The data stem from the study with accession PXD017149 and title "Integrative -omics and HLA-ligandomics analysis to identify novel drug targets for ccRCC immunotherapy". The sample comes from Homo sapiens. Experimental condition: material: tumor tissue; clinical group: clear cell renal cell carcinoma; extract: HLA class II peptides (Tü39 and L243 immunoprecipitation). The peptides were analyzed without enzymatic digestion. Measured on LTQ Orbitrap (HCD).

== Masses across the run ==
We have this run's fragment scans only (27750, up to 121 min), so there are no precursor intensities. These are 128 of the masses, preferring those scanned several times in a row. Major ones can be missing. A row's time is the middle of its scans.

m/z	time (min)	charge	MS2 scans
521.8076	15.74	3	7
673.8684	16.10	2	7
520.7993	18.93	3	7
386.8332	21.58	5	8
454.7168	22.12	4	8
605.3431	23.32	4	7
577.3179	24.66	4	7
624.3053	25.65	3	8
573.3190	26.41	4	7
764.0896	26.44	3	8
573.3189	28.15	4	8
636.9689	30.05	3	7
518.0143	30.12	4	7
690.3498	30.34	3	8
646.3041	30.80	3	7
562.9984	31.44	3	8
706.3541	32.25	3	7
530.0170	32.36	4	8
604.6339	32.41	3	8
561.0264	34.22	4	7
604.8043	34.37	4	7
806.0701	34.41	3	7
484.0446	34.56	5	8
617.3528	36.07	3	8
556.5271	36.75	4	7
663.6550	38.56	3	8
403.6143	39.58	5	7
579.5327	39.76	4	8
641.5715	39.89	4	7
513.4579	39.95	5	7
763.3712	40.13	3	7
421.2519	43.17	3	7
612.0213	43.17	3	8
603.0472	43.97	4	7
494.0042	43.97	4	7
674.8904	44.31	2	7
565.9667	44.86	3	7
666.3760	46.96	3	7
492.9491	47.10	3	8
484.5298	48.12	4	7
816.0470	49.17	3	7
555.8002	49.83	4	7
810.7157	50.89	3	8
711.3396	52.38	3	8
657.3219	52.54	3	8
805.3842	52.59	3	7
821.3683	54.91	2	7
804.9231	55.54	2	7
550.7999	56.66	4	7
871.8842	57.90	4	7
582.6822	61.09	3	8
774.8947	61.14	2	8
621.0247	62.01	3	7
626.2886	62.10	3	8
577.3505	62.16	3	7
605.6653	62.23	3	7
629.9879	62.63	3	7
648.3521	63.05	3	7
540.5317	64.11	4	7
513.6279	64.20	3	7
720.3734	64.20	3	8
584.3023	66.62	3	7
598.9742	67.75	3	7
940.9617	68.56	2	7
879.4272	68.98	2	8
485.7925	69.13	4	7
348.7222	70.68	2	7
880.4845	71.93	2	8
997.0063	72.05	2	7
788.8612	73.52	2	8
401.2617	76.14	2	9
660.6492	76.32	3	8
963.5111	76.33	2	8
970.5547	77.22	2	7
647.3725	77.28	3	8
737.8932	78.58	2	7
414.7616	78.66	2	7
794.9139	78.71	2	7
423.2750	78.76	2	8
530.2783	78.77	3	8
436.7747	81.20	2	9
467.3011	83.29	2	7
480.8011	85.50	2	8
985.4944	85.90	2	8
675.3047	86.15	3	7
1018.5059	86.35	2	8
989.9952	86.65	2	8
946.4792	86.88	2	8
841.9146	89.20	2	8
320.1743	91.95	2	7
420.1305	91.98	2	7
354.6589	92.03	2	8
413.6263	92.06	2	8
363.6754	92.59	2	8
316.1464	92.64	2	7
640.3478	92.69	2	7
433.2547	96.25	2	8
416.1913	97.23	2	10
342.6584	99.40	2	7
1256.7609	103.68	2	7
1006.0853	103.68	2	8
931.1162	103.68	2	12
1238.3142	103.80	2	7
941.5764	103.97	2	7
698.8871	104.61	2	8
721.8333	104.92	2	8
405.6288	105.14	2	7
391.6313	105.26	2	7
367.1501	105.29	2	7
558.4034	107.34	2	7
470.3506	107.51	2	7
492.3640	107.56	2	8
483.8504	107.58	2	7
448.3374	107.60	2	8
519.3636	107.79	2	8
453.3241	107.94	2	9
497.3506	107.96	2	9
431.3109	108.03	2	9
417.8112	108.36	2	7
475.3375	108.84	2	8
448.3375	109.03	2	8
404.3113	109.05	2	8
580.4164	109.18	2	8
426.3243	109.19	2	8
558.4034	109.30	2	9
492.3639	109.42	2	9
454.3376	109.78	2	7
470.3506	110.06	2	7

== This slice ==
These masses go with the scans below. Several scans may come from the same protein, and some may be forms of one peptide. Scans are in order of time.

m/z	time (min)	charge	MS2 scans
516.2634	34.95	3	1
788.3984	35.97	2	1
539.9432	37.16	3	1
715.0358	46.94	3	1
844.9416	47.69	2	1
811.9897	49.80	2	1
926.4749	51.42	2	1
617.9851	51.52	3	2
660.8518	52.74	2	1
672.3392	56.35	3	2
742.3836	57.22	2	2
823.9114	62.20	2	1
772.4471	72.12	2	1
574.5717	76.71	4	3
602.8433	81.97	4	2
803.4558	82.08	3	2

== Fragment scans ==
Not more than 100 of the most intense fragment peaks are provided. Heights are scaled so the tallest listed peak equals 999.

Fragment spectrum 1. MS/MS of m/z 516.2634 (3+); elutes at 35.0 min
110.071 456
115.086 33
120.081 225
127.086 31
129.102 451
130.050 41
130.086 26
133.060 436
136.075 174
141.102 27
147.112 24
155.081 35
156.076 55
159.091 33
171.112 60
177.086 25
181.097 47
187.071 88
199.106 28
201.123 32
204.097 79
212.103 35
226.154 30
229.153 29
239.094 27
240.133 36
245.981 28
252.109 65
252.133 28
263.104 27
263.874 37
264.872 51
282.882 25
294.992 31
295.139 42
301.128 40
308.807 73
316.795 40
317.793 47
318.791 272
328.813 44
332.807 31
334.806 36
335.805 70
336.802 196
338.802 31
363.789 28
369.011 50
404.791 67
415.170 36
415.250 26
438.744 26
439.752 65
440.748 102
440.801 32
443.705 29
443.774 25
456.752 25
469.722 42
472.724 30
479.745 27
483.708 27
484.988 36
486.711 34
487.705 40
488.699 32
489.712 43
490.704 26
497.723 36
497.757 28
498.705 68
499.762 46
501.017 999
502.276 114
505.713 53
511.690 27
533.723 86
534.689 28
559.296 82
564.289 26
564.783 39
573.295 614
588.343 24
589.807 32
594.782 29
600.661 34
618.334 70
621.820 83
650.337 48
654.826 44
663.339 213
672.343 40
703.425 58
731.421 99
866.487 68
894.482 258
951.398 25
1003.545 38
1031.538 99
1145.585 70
Sequence: FSRVQIYHNPTAN
How sure: confident
Could also be: none found
What each peak is: 133.060 = y1; 204.097 = y2; 618.334 = b5; 731.421 = b6; 894.482 = b7; 1031.538 = b8; 1145.585 = b9; 573.295 = b9++; 621.820 = b10++; 672.343 = b11++; 187.071 = y2-NH3; 564.289 = b9-H2O++; 564.783 = b9-NH3++; 663.339 = b11-H2O++; 703.425 = a6; 866.487 = a7; 1003.545 = a8; 415.170 = int(YHN); 110.071 = Imm-H; 120.081 = Imm-F; 136.075 = Imm-Y

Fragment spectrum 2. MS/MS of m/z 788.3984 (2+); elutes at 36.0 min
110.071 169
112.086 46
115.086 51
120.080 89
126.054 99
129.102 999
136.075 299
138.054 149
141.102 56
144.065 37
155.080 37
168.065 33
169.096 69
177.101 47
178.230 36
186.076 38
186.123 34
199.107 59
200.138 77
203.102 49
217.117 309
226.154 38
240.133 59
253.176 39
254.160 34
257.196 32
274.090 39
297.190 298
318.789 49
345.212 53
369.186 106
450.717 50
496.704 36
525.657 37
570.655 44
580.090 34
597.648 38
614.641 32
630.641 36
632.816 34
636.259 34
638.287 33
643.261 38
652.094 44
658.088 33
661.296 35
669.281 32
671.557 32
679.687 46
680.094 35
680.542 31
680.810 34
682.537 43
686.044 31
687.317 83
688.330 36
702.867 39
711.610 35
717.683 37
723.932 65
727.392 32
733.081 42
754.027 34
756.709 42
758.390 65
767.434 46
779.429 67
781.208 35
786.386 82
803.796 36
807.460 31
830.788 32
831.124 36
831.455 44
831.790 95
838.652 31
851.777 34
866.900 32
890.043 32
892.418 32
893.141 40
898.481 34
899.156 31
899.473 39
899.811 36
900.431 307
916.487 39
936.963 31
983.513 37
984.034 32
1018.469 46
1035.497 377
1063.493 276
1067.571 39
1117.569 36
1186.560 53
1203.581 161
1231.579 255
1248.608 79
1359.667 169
Sequence: RPDNGFVNYPAKPT
How sure: confident
Could also be: none found
What each peak is: 217.117 = y2; 345.212 = y3; 254.160 = b2; 369.186 = b3; 687.317 = b6; 786.386 = b7; 900.431 = b8; 450.717 = b8++; 1063.493 = b9; 1231.579 = b11; 1359.667 = b12; 199.107 = y2-H2O; 758.390 = a7; 1035.497 = a9; 1203.581 = a11; 297.190 = int(PAK); 112.086 = Imm-R-NH3; 120.080 = Imm-F; 136.075 = Imm-Y

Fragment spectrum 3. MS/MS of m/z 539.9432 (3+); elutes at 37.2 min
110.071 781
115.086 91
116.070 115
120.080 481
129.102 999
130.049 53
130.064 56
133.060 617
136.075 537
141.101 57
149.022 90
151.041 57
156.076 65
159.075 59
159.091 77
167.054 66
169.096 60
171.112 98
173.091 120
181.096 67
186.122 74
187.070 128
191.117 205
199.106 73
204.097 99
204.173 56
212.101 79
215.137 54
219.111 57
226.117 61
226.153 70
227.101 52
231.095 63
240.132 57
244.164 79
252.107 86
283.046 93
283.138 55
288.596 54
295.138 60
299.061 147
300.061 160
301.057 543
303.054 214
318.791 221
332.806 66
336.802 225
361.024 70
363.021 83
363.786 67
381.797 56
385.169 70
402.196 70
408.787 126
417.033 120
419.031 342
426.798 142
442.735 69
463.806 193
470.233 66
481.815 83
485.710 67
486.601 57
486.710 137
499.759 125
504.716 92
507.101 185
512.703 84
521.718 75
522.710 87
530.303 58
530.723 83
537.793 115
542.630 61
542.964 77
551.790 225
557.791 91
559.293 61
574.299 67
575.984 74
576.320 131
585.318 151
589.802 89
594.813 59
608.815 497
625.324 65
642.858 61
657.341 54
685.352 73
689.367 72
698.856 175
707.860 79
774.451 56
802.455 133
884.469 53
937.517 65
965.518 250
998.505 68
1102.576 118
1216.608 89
Against scan 1, this peptide measures about 71.04 Da heavier. The peaks in common include that scan's y1 and y2. Shifted by that mass: scan 1's b5 to 689.367 (b6 here), b6 to 802.455 (b7 here), b7 to 965.518 (b8 here), b8 to 1102.576 (b9 here), b9 to 1216.608 (b10 here).
Sequence: AFSRVQIYHNPTAN
How sure: confident
Could also be: none found
What each peak is: 133.060 = y1; 204.097 = y2; 402.196 = y4; 219.111 = b2; 689.367 = b6; 802.455 = b7; 965.518 = b8; 1102.576 = b9; 551.790 = b9++; 1216.608 = b10; 608.815 = b10++; 657.341 = b11++; 707.860 = b12++; 187.070 = y2-NH3; 385.169 = y4-NH3; 698.856 = b12-H2O++; 191.117 = a2; 937.517 = a8; 110.071 = Imm-H; 120.080 = Imm-F; 136.075 = Imm-Y

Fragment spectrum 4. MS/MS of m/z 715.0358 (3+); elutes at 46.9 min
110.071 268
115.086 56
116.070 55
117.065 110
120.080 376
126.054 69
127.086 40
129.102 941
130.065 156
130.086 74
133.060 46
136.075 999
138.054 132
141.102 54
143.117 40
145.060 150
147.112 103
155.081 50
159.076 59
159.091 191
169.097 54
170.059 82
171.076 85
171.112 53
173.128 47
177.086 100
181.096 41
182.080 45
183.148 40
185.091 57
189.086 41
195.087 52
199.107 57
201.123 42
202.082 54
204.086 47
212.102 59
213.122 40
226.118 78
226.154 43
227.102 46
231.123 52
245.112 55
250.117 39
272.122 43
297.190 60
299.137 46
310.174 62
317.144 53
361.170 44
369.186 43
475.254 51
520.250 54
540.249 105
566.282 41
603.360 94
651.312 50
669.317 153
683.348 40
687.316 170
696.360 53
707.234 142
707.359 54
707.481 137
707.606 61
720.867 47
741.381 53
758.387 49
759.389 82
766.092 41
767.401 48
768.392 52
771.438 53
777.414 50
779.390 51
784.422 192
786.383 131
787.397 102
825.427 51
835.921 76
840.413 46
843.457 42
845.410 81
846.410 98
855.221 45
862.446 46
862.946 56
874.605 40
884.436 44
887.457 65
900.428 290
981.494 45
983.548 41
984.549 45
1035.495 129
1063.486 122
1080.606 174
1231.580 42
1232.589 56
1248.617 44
Relative to scan 2, this peptide measures about 567.30 Da heavier. Recurring here: scan 2's b3, b6, b7, b8, b9 and b11. Moved by the same mass: scan 2's y2 to 784.422 (y6 here).
Sequence: RPDNGFVNYPAKPTLYYK
How sure: confident
Could also be: none found
What each peak is: 147.112 = y1; 310.174 = y2; 784.422 = y6; 983.548 = y8; 1080.606 = y9; 369.186 = b3; 540.249 = b5; 687.316 = b6; 786.383 = b7; 900.428 = b8; 1063.486 = b9; 1231.580 = b11; 779.390 = b14++; 129.102 = y1-H2O; 130.086 = y1-NH3; 767.401 = y6-NH3; 758.387 = a7; 1035.495 = a9; 297.190 = int(PAK); 475.254 = int(PTLY); 120.080 = Imm-F; 136.075 = Imm-Y; 984.549 = y8 isotope; 1232.589 = b11 isotope

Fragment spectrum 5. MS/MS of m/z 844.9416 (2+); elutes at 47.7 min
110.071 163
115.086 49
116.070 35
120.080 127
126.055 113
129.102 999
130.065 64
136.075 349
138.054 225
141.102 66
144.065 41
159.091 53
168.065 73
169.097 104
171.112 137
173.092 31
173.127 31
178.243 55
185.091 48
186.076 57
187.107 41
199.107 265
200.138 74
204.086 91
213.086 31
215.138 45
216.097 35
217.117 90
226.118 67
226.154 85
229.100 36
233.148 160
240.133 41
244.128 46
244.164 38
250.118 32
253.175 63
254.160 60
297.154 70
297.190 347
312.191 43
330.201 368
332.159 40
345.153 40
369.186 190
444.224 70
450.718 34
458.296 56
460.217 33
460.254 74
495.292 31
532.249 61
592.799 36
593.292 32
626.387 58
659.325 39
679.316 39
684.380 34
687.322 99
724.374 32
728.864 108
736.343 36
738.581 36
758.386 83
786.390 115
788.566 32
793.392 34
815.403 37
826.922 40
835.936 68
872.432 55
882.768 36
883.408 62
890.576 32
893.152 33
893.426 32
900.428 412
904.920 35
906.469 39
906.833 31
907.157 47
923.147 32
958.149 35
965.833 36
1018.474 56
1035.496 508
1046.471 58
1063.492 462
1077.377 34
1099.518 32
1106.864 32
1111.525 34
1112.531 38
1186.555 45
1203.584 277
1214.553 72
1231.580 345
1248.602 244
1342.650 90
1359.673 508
Against scan 2, the neutral mass is about 113.09 Da heavier. Shared peaks include scan 2's b3, b6, b7, b8, b8++, b9, b11 and b12. Shifted by that mass: scan 2's y2 to 330.201 (y3 here), y3 to 458.296 (y4 here).
Sequence: RPDNGFVNYPAKPTL
How sure: confident
Could also be: none found
What each peak is: 233.148 = y2; 330.201 = y3; 458.296 = y4; 626.387 = y6; 254.160 = b2; 369.186 = b3; 687.322 = b6; 786.390 = b7; 900.428 = b8; 450.718 = b8++; 1063.492 = b9; 532.249 = b9++; 1231.580 = b11; 1359.673 = b12; 728.864 = b13++; 215.138 = y2-H2O; 312.191 = y3-H2O; 883.408 = b8-NH3; 1046.471 = b9-NH3; 1214.553 = b11-NH3; 1342.650 = b12-NH3; 659.325 = a6; 758.386 = a7; 872.432 = a8; 1035.496 = a9; 1203.584 = a11; 835.936 = p-H2O++; 297.190 = int(PAK); 332.159 = int(YPA); 460.254 = int(YPAK); 495.292 = int(PAKPT); 120.080 = Imm-F; 136.075 = Imm-Y

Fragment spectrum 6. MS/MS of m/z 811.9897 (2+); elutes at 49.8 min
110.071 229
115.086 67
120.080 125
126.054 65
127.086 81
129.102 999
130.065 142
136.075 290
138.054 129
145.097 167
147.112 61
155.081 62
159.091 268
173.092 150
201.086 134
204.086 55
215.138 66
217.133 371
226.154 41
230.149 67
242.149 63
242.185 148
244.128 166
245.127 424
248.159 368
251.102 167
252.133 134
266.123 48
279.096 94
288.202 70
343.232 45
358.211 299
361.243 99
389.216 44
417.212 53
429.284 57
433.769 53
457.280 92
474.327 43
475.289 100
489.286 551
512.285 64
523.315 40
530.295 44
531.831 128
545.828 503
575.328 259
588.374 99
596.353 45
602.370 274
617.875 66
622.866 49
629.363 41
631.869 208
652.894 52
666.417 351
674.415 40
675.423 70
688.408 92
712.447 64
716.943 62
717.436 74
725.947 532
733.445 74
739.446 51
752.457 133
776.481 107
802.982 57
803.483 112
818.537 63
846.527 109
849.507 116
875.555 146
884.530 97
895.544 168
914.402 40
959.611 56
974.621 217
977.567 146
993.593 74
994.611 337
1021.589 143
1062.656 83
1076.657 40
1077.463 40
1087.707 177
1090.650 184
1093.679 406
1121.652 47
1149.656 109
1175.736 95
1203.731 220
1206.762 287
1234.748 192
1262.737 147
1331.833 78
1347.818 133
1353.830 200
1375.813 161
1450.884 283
Sequence: ATPFLVVRHQLLKT
How sure: confident
Could also be: none found
What each peak is: 248.159 = y2; 361.243 = y3; 474.327 = y4; 739.446 = y6; 895.544 = y7; 994.611 = y8; 1093.679 = y9; 1206.762 = y10; 1353.830 = y11; 1450.884 = y12; 725.947 = y12++; 173.092 = b2; 417.212 = b4; 530.295 = b5; 629.363 = b6; 884.530 = b8; 1021.589 = b9; 1149.656 = b10; 575.328 = b10++; 1262.737 = b11; 631.869 = b11++; 1375.813 = b12; 688.408 = b12++; 752.457 = b13++; 230.149 = y2-H2O; 343.232 = y3-H2O; 1076.657 = y9-NH3; 716.943 = y12-H2O++; 717.436 = y12-NH3++; 155.081 = b2-H2O; 252.133 = b3-H2O; 512.285 = b5-H2O; 433.769 = b8-H2O++; 622.866 = b11-H2O++; 145.097 = a2; 242.149 = a3; 389.216 = a4; 993.593 = a9; 1121.652 = a10; 1347.818 = a12; 802.982 = p-H2O++; 358.211 = int(PFL); 457.280 = int(PFLV); 712.447 = int(PFLVVR); 110.071 = Imm-H; 120.080 = Imm-F

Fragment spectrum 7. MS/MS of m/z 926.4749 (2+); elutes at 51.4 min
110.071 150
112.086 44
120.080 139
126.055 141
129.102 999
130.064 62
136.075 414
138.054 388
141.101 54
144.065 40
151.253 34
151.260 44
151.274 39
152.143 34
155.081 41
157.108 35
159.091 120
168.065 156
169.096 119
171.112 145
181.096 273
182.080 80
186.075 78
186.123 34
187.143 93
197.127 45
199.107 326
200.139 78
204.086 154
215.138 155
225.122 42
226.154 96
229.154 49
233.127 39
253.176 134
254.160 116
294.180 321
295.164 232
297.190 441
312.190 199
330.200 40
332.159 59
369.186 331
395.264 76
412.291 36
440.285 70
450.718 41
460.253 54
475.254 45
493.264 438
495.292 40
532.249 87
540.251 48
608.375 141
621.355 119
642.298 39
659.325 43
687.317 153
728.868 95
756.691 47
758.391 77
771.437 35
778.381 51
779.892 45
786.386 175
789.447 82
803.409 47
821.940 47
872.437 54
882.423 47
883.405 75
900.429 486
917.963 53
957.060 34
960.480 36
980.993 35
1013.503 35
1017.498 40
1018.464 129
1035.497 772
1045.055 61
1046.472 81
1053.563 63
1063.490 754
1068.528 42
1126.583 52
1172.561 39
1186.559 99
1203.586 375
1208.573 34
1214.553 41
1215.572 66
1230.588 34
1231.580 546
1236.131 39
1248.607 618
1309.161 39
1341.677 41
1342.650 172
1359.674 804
Relative to scan 5, this peptide measures about 163.07 Da heavier. Recurring here: scan 5's b7, b8, b8++, b9, b9++, b11, b12 and b13++. Moved by the same mass: scan 5's y3 to 493.264 (y4 here), y4 to 621.355 (y5 here), y6 to 789.447 (y7 here).
Sequence: RPDNGFVNYPAKPTLY
How sure: confident
Could also be: none found
What each peak is: 182.080 = y1; 295.164 = y2; 493.264 = y4; 621.355 = y5; 789.447 = y7; 254.160 = b2; 369.186 = b3; 540.251 = b5; 687.317 = b6; 786.386 = b7; 900.429 = b8; 450.718 = b8++; 1063.490 = b9; 532.249 = b9++; 1231.580 = b11; 1359.674 = b12; 728.868 = b13++; 475.254 = y4-H2O; 771.437 = y7-H2O; 882.423 = b8-H2O; 883.405 = b8-NH3; 1046.472 = b9-NH3; 1214.553 = b11-NH3; 1342.650 = b12-NH3; 659.325 = a6; 758.391 = a7; 872.437 = a8; 1035.497 = a9; 1203.586 = a11; 917.963 = p-NH3++; 294.180 = int(PTL-H2O); 297.190 = int(PAK); 312.190 = int(PTL); 332.159 = int(YPA); 440.285 = int(KPTL); 460.253 = int(YPAK); 495.292 = int(PAKPT); 608.375 = int(PAKPTL); 112.086 = Imm-R-NH3; 120.080 = Imm-F; 136.075 = Imm-Y

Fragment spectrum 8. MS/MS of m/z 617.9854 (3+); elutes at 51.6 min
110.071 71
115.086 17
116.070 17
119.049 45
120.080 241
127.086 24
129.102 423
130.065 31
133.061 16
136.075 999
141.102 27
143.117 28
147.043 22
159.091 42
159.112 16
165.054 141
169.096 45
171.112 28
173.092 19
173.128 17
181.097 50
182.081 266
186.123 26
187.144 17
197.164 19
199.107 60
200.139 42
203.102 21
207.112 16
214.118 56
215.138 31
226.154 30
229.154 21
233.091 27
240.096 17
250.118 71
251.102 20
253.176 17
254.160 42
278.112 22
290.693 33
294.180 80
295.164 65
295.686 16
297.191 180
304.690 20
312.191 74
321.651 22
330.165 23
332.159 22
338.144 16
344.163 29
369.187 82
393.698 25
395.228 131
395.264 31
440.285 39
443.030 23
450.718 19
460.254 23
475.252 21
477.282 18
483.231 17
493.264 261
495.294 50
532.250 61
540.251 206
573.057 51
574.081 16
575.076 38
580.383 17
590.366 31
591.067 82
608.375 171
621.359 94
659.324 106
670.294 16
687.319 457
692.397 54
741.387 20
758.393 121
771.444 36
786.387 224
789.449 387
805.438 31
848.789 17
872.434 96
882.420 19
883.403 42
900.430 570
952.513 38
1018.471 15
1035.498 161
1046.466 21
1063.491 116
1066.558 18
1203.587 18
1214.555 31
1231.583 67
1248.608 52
The same neutral mass as scan 7, in a different charge state and at about the same time. The peaks in common include scan 7's b9, b9++, b11, y1, y2, y4, y5 and y7.
Sequence: RPDNGFVNYPAKPTLY
How sure: confident
Could also be: none found
What each peak is: 182.081 = y1; 295.164 = y2; 493.264 = y4; 621.359 = y5; 692.397 = y6; 789.449 = y7; 395.228 = y7++; 952.513 = y8; 1066.558 = y9; 254.160 = b2; 369.187 = b3; 483.231 = b4; 540.251 = b5; 687.319 = b6; 344.163 = b6++; 786.387 = b7; 393.698 = b7++; 900.430 = b8; 450.718 = b8++; 1063.491 = b9; 532.250 = b9++; 1231.583 = b11; 475.252 = y4-H2O; 771.444 = y7-H2O; 670.294 = b6-NH3; 882.420 = b8-H2O; 883.403 = b8-NH3; 1046.466 = b9-NH3; 1214.555 = b11-NH3; 659.324 = a6; 758.393 = a7; 872.434 = a8; 1035.498 = a9; 1203.587 = a11; 141.102 = int(PA-CO); 169.096 = int(PA); 171.112 = int(PT-CO); 181.097 = int(PT-H2O); 186.123 = int(VN-CO); 187.144 = int(TL-CO); 199.107 = int(PT); 200.139 = int(AK); 214.118 = int(VN); 215.138 = int(TL); 226.154 = int(KP); 250.118 = int(NY-CO); 278.112 = int(NY); 294.180 = int(PTL-H2O); 297.191 = int(PAK); 312.191 = int(PTL); 332.159 = int(YPA); 440.285 = int(KPTL); 460.254 = int(YPAK); 495.294 = int(PAKPT); 608.375 = int(PAKPTL); 120.080 = Imm-F; 136.075 = Imm-Y

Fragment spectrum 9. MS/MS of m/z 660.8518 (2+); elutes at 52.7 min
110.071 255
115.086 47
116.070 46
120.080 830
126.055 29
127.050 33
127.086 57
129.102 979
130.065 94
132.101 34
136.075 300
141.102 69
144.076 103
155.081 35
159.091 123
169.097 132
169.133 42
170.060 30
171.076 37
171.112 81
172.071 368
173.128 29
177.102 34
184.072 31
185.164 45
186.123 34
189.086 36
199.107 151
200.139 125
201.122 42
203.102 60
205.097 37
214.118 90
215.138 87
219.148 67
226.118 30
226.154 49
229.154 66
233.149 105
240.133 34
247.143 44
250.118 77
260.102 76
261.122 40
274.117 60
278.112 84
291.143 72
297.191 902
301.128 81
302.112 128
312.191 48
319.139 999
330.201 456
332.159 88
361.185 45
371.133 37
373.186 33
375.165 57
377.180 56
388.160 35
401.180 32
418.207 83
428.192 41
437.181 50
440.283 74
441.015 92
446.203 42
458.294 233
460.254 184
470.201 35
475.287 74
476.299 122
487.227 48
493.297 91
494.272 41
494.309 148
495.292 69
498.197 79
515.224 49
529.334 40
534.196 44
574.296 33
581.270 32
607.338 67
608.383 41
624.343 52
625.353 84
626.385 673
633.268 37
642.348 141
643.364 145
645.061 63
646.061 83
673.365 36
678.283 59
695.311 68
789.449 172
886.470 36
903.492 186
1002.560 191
Relative to scan 5, the neutral mass is about 368.18 Da lighter. Shared peaks include scan 5's y2, y3, y4 and y6. Shifted by that mass: scan 5's b6 to 319.139 (b3 here), b7 to 418.207 (b4 here), b9 to 695.311 (b6 here).
Sequence: NGFVNYPAKPTL
How sure: confident
Could also be: none found
What each peak is: 132.101 = y1; 233.149 = y2; 330.201 = y3; 458.294 = y4; 529.334 = y5; 626.385 = y6; 789.449 = y7; 903.492 = y8; 1002.560 = y9; 172.071 = b2; 319.139 = b3; 418.207 = b4; 695.311 = b6; 215.138 = y2-H2O; 312.191 = y3-H2O; 440.283 = y4-H2O; 886.470 = y8-NH3; 301.128 = b3-H2O; 302.112 = b3-NH3; 401.180 = b4-NH3; 515.224 = b5-NH3; 678.283 = b6-NH3; 144.076 = a2; 291.143 = a3; 141.102 = int(PA-CO); 169.097 = int(PA); 171.112 = int(PT-CO); 177.102 = int(GF-CO); 186.123 = int(VN-CO); 199.107 = int(PT); 200.139 = int(AK); 205.097 = int(GF); 214.118 = int(VN); 219.148 = int(FV-CO); 226.154 = int(KP); 247.143 = int(FV); 250.118 = int(NY-CO); 261.122 = int(YP); 278.112 = int(NY); 297.191 = int(PAK); 332.159 = int(YPA); 361.185 = int(FVN); 375.165 = int(NYP); 377.180 = int(VNY); 446.203 = int(NYPA); 460.254 = int(YPAK); 495.292 = int(PAKPT); 120.080 = Imm-F; 136.075 = Imm-Y

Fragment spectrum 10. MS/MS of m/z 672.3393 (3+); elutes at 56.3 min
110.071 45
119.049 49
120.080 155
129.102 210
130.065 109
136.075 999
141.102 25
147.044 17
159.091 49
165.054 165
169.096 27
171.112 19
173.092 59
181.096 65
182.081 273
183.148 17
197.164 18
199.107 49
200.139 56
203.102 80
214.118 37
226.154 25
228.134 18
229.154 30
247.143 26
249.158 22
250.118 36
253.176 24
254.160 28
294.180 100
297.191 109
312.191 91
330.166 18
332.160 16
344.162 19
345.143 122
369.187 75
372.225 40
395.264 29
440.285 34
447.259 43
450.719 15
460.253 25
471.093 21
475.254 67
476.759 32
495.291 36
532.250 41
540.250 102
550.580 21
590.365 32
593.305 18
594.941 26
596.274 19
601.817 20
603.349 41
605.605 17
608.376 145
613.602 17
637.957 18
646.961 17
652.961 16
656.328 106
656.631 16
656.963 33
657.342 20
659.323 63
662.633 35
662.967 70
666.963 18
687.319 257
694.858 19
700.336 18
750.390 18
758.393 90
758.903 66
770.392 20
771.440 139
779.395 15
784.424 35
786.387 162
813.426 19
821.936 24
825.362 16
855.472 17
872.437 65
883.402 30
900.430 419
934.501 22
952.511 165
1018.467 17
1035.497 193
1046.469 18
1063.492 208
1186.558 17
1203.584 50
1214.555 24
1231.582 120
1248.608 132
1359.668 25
Against scan 4, the neutral mass is about 128.09 Da lighter. Shared peaks include that scan's b3, b5, b6, b7, b8, b9, b11 and b14++. Moved by the same mass: that scan's y2 to 182.081 (y1 here), y6 to 656.328 (y5 here), y9 to 952.511 (y8 here).
Sequence: RPDNGFVNYPAKPTLYY
How sure: confident
Could also be: none found
What each peak is: 182.081 = y1; 345.143 = y2; 656.328 = y5; 784.424 = y6; 952.511 = y8; 476.759 = y8++; 254.160 = b2; 369.187 = b3; 540.250 = b5; 687.319 = b6; 344.162 = b6++; 786.387 = b7; 900.430 = b8; 450.719 = b8++; 1063.492 = b9; 532.250 = b9++; 1231.582 = b11; 1359.668 = b12; 779.395 = b14++; 934.501 = y8-H2O; 883.402 = b8-NH3; 1046.469 = b9-NH3; 1214.555 = b11-NH3; 770.392 = b14-H2O++; 659.323 = a6; 758.393 = a7; 872.437 = a8; 1035.497 = a9; 1203.584 = a11; 141.102 = int(PA-CO); 169.096 = int(PA); 171.112 = int(PT-CO); 181.096 = int(PT-H2O); 199.107 = int(PT); 200.139 = int(AK); 214.118 = int(VN); 226.154 = int(KP); 247.143 = int(FV); 294.180 = int(PTL-H2O); 297.191 = int(PAK); 312.191 = int(PTL); 332.160 = int(YPA); 440.285 = int(KPTL); 460.253 = int(YPAK); 475.254 = int(PTLY); 495.291 = int(PAKPT); 608.376 = int(PAKPTL); 120.080 = Imm-F; 136.075 = Imm-Y

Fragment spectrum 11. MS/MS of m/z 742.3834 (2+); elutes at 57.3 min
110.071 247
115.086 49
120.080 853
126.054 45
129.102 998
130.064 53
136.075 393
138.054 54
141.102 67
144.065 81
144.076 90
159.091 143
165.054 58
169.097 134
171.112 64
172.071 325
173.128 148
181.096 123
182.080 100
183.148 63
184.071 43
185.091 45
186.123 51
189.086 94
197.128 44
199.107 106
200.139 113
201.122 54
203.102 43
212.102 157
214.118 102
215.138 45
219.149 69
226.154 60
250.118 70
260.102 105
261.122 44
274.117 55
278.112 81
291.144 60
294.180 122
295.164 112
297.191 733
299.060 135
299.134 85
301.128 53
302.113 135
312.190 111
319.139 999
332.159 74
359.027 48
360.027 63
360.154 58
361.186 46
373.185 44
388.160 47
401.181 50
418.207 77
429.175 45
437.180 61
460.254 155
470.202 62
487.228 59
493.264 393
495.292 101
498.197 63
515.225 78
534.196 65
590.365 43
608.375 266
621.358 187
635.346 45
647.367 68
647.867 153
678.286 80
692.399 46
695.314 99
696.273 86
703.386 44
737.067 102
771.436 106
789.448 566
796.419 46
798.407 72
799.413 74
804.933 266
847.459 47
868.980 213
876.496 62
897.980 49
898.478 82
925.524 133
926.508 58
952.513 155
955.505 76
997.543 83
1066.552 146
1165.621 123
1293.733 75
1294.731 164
Against scan 9, this peptide measures about 163.06 Da heavier. The peaks in common include scan 9's b2, b3, b4 and b6. Moved by the same mass: scan 9's y1 to 295.164 (y2 here), y3 to 493.264 (y4 here), y4 to 621.358 (y5 here), y5 to 692.399 (y6 here), y6 to 789.448 (y7 here).
Sequence: NGFVNYPAKPTLY
How sure: confident
Could also be: none found
What each peak is: 182.080 = y1; 295.164 = y2; 493.264 = y4; 621.358 = y5; 692.399 = y6; 789.448 = y7; 952.513 = y8; 1066.552 = y9; 1165.621 = y10; 172.071 = b2; 319.139 = b3; 418.207 = b4; 695.314 = b6; 771.436 = y7-H2O; 301.128 = b3-H2O; 302.113 = b3-NH3; 401.181 = b4-NH3; 515.225 = b5-NH3; 678.286 = b6-NH3; 144.076 = a2; 291.144 = a3; 294.180 = int(PTL-H2O); 297.191 = int(PAK); 312.190 = int(PTL); 332.159 = int(YPA); 361.186 = int(FVN); 460.254 = int(YPAK); 495.292 = int(PAKPT); 608.375 = int(PAKPTL); 120.080 = Imm-F; 136.075 = Imm-Y
Further peaks fit a co-eluting peptide: DTPNSVWEPAKAKYVFRDV, 3+, precursor 741.38. Ions: 635.346 = y5; 798.407 = y6; 926.508 = y7; 997.543 = y8; 1293.733 = y11

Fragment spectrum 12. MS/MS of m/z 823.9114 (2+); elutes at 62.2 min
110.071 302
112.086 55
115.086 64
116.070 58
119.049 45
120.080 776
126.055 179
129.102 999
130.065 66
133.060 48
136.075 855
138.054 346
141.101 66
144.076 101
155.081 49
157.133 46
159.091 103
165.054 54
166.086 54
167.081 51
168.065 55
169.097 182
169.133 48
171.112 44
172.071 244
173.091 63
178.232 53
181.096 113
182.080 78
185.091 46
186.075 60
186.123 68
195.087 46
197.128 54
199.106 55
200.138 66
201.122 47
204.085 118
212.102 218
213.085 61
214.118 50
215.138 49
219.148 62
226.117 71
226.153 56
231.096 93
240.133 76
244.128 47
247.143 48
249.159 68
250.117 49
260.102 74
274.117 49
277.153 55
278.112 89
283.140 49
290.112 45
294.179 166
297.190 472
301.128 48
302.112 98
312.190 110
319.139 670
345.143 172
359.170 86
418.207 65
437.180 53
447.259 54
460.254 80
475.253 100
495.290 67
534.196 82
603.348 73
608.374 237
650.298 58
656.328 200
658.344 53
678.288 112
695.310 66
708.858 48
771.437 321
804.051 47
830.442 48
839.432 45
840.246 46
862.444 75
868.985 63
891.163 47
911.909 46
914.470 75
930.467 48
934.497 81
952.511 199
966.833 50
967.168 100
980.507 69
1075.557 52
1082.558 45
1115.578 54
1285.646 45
Compared with scan 11, this peptide measures about 163.06 Da heavier. Recurring here: scan 11's b2, b3, b4, b6 and y1. Shifted by that mass: scan 11's y4 to 656.328 (y5 here), y7 to 952.511 (y8 here), y8 to 1115.578 (y9 here).
Sequence: NGFVNYPAKPTLYY
How sure: confident
Could also be: none found
What each peak is: 182.080 = y1; 345.143 = y2; 656.328 = y5; 952.511 = y8; 1115.578 = y9; 172.071 = b2; 319.139 = b3; 418.207 = b4; 695.310 = b6; 934.497 = y8-H2O; 301.128 = b3-H2O; 302.112 = b3-NH3; 678.288 = b6-NH3; 1285.646 = b12-NH3; 144.076 = a2; 294.179 = int(PTL-H2O); 297.190 = int(PAK); 312.190 = int(PTL); 460.254 = int(YPAK); 475.253 = int(PTLY); 495.290 = int(PAKPT); 608.374 = int(PAKPTL); 120.080 = Imm-F; 136.075 = Imm-Y

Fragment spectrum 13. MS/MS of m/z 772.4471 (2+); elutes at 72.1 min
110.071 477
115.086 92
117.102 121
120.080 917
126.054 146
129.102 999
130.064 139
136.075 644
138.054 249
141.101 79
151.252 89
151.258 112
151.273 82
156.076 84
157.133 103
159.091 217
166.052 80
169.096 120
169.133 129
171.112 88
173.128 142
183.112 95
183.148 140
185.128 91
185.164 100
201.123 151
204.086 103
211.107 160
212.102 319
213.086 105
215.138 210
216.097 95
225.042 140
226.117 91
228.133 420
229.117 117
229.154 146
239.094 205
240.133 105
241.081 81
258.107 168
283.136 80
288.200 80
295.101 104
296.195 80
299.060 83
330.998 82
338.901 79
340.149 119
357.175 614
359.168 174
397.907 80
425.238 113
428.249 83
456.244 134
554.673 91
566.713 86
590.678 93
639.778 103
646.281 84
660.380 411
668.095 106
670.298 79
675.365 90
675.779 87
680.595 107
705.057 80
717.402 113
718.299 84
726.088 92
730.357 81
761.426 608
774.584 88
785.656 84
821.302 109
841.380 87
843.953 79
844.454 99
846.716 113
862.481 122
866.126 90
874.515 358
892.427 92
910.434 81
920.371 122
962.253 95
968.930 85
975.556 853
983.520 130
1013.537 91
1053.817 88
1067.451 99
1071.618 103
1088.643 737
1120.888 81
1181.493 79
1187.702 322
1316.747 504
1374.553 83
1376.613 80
Sequence: VQEVLTITPFQRL
How sure: confident
Could also be: none found
What each peak is: 288.200 = y2; 660.380 = y5; 761.426 = y6; 874.515 = y7; 975.556 = y8; 1088.643 = y9; 1187.702 = y10; 1316.747 = y11; 228.133 = b2; 357.175 = b3; 456.244 = b4; 1071.618 = y9-NH3; 211.107 = b2-NH3; 340.149 = b3-NH3; 428.249 = a4; 120.080 = Imm-F

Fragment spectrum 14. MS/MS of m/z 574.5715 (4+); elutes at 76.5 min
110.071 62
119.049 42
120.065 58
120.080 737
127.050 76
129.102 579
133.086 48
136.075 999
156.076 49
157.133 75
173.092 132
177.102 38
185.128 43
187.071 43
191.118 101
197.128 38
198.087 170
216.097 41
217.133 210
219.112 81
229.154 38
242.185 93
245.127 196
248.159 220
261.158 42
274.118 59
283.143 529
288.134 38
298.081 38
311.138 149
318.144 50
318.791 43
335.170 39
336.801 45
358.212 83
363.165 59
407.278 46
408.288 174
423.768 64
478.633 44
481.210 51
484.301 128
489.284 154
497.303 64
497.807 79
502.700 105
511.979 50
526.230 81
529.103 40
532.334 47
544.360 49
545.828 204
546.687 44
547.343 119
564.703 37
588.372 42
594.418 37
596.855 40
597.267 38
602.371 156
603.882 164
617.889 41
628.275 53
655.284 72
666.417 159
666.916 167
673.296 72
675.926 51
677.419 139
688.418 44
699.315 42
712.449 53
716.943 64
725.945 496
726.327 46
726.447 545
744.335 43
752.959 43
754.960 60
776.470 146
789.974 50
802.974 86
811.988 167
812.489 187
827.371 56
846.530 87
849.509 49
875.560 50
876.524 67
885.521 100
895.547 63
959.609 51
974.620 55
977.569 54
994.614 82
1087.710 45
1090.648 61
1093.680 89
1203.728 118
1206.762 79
Compared with scan 6, this peptide measures about 672.29 Da heavier. The peaks in common include that scan's y2, y7, y8, y9, y10 and y12++.
Sequence: YFGSAFATPFLVVRHQLLKT
How sure: confident
Could also be: none found
What each peak is: 120.065 = y1; 248.159 = y2; 895.547 = y7; 994.614 = y8; 497.807 = y8++; 1093.680 = y9; 547.343 = y9++; 1206.762 = y10; 603.882 = y10++; 677.419 = y11++; 725.945 = y12++; 484.301 = y12+++; 776.470 = y13++; 811.988 = y14++; 885.521 = y15++; 311.138 = b2; 526.230 = b5; 673.296 = b6; 744.335 = b7; 229.154 = y4-NH3++; 716.943 = y12-H2O++; 876.524 = y15-H2O++; 655.284 = b6-H2O; 726.327 = b7-H2O; 827.371 = b8-H2O; 283.143 = a2; 173.092 = int(AT); 191.118 = int(AF-CO); 198.087 = int(GSA-H2O); 216.097 = int(GSA); 217.133 = int(PF-CO); 219.112 = int(AF); 242.185 = int(LK); 245.127 = int(PF); 261.158 = int(FL); 358.212 = int(PFL); 363.165 = int(FGSA); 712.449 = int(PFLVVR); 110.071 = Imm-H; 120.080 = Imm-F; 136.075 = Imm-Y; 726.447 = y12++ isotope; 812.489 = y14++ isotope

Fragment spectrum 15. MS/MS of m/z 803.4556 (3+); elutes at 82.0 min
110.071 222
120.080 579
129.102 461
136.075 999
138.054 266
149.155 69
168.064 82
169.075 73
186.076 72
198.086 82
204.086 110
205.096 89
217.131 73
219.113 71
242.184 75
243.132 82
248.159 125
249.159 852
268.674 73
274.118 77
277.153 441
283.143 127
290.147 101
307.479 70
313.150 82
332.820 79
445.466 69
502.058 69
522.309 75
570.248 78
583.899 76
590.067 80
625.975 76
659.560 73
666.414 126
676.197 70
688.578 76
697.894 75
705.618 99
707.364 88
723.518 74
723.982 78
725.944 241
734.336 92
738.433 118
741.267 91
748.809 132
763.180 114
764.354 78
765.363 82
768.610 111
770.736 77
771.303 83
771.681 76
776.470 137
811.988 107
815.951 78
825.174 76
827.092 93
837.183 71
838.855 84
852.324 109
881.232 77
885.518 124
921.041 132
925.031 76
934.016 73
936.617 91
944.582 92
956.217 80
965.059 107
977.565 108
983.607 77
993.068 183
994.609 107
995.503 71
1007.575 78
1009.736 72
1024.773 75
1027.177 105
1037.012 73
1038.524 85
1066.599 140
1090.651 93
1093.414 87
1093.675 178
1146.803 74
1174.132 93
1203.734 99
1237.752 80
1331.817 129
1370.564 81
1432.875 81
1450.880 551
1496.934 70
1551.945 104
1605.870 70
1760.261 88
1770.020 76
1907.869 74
Relative to scan 14, the neutral mass is about 113.09 Da heavier. Recurring here: scan 14's y2, y8, y9, y12++, y13++, y14++ and y15++.
Sequence: LYFGSAFATPFLVVRHQLLKT
How sure: confident
Could also be: none found
What each peak is: 248.159 = y2; 994.609 = y8; 1093.675 = y9; 1450.880 = y12; 725.944 = y12++; 1551.945 = y13; 776.470 = y13++; 811.988 = y14++; 1770.020 = y15; 885.518 = y15++; 921.041 = y16++; 993.068 = y18++; 1066.599 = y19++; 277.153 = b2; 1432.875 = y12-H2O; 249.159 = a2; 205.096 = int(FG); 219.113 = int(AF); 242.184 = int(LK); 290.147 = int(AFA); 110.071 = Imm-H; 120.080 = Imm-F; 136.075 = Imm-Y

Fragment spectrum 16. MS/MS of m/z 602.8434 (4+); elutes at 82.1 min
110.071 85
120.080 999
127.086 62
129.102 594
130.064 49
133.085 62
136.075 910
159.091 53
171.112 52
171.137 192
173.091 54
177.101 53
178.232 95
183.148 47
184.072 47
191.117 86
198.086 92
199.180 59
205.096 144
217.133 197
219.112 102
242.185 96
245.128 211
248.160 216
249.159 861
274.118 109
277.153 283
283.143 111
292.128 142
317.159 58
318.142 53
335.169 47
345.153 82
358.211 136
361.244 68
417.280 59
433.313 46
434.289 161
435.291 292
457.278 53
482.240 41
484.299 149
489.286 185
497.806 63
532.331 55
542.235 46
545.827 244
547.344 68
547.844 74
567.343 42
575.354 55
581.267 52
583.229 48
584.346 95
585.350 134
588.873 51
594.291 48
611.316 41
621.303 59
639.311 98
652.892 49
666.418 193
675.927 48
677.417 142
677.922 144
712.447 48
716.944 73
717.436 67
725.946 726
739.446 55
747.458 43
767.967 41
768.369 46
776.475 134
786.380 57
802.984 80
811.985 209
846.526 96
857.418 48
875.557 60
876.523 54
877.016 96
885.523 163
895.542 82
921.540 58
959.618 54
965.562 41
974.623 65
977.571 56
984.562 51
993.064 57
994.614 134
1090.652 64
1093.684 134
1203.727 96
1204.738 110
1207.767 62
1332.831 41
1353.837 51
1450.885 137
The same neutral mass as scan 15, in a different charge state and at about the same time. Recurring here: scan 15's y8, y9, y12, y12++, y13++, y14++, y15++ and y18++.
Sequence: LYFGSAFATPFLVVRHQLLKT
How sure: confident
Could also be: none found
What each peak is: 248.160 = y2; 361.244 = y3; 739.446 = y6; 895.542 = y7; 994.614 = y8; 497.806 = y8++; 1093.684 = y9; 547.344 = y9++; 1353.837 = y11; 677.417 = y11++; 1450.885 = y12; 725.946 = y12++; 484.299 = y12+++; 776.475 = y13++; 811.985 = y14++; 885.523 = y15++; 993.064 = y18++; 277.153 = b2; 639.311 = b6; 786.380 = b7; 857.418 = b8; 716.944 = y12-H2O++; 717.436 = y12-NH3++; 802.984 = y14-H2O++; 876.523 = y15-H2O++; 877.016 = y15-NH3++; 984.562 = y18-NH3++; 621.303 = b6-H2O; 768.369 = b7-H2O; 249.159 = a2; 611.316 = a6; 173.091 = int(AT); 177.101 = int(FG-CO); 191.117 = int(AF-CO); 205.096 = int(FG); 217.133 = int(PF-CO); 219.112 = int(AF); 242.185 = int(LK); 245.128 = int(PF); 274.118 = int(FGS-H2O); 292.128 = int(FGS); 358.211 = int(PFL); 457.278 = int(PFLV); 712.447 = int(PFLVVR); 110.071 = Imm-H; 120.080 = Imm-F; 136.075 = Imm-Y; 547.844 = y9++ isotope; 677.922 = y11++ isotope

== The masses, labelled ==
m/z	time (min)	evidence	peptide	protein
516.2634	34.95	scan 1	FSRVQIYHNPTAN	VASP
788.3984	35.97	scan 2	RPDNGFVNYPAKPT	APOH
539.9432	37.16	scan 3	AFSRVQIYHNPTAN	VASP
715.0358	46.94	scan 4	RPDNGFVNYPAKPTLYYK	APOH
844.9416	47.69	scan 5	RPDNGFVNYPAKPTL	APOH
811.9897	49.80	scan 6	ATPFLVVRHQLLKT	COX7C
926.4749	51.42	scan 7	RPDNGFVNYPAKPTLY	APOH
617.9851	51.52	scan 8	RPDNGFVNYPAKPTLY	APOH
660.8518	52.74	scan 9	NGFVNYPAKPTL	APOH
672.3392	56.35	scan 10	RPDNGFVNYPAKPTLYY	APOH
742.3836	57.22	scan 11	NGFVNYPAKPTLY	APOH
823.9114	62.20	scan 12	NGFVNYPAKPTLYY	APOH
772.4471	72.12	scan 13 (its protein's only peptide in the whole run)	VQEVLTITPFQRL	C6 (rests on one peptide)
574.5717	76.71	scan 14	YFGSAFATPFLVVRHQLLKT	COX7C
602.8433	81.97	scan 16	LYFGSAFATPFLVVRHQLLKT	COX7C
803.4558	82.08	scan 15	LYFGSAFATPFLVVRHQLLKT	COX7C

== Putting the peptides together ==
- Scans 1 and 3: 2 peptides of Vasodilator-stimulated phosphoprotein (VASP, P50552). These scans cover residues 32-45 of its 380 residues.
- Scans 2, 4, 5, 7, 8, 9, 10, 11 and 12: 8 peptides of Beta-2-glycoprotein 1 (APOH, P02749). These scans cover residues 210-227 of its 345 residues.
- Scans 6, 14, 15 and 16: 3 peptides of Cytochrome c oxidase subunit 7C, mitochondrial (COX7C, P15954). These scans cover residues 43-63 of its 63 residues.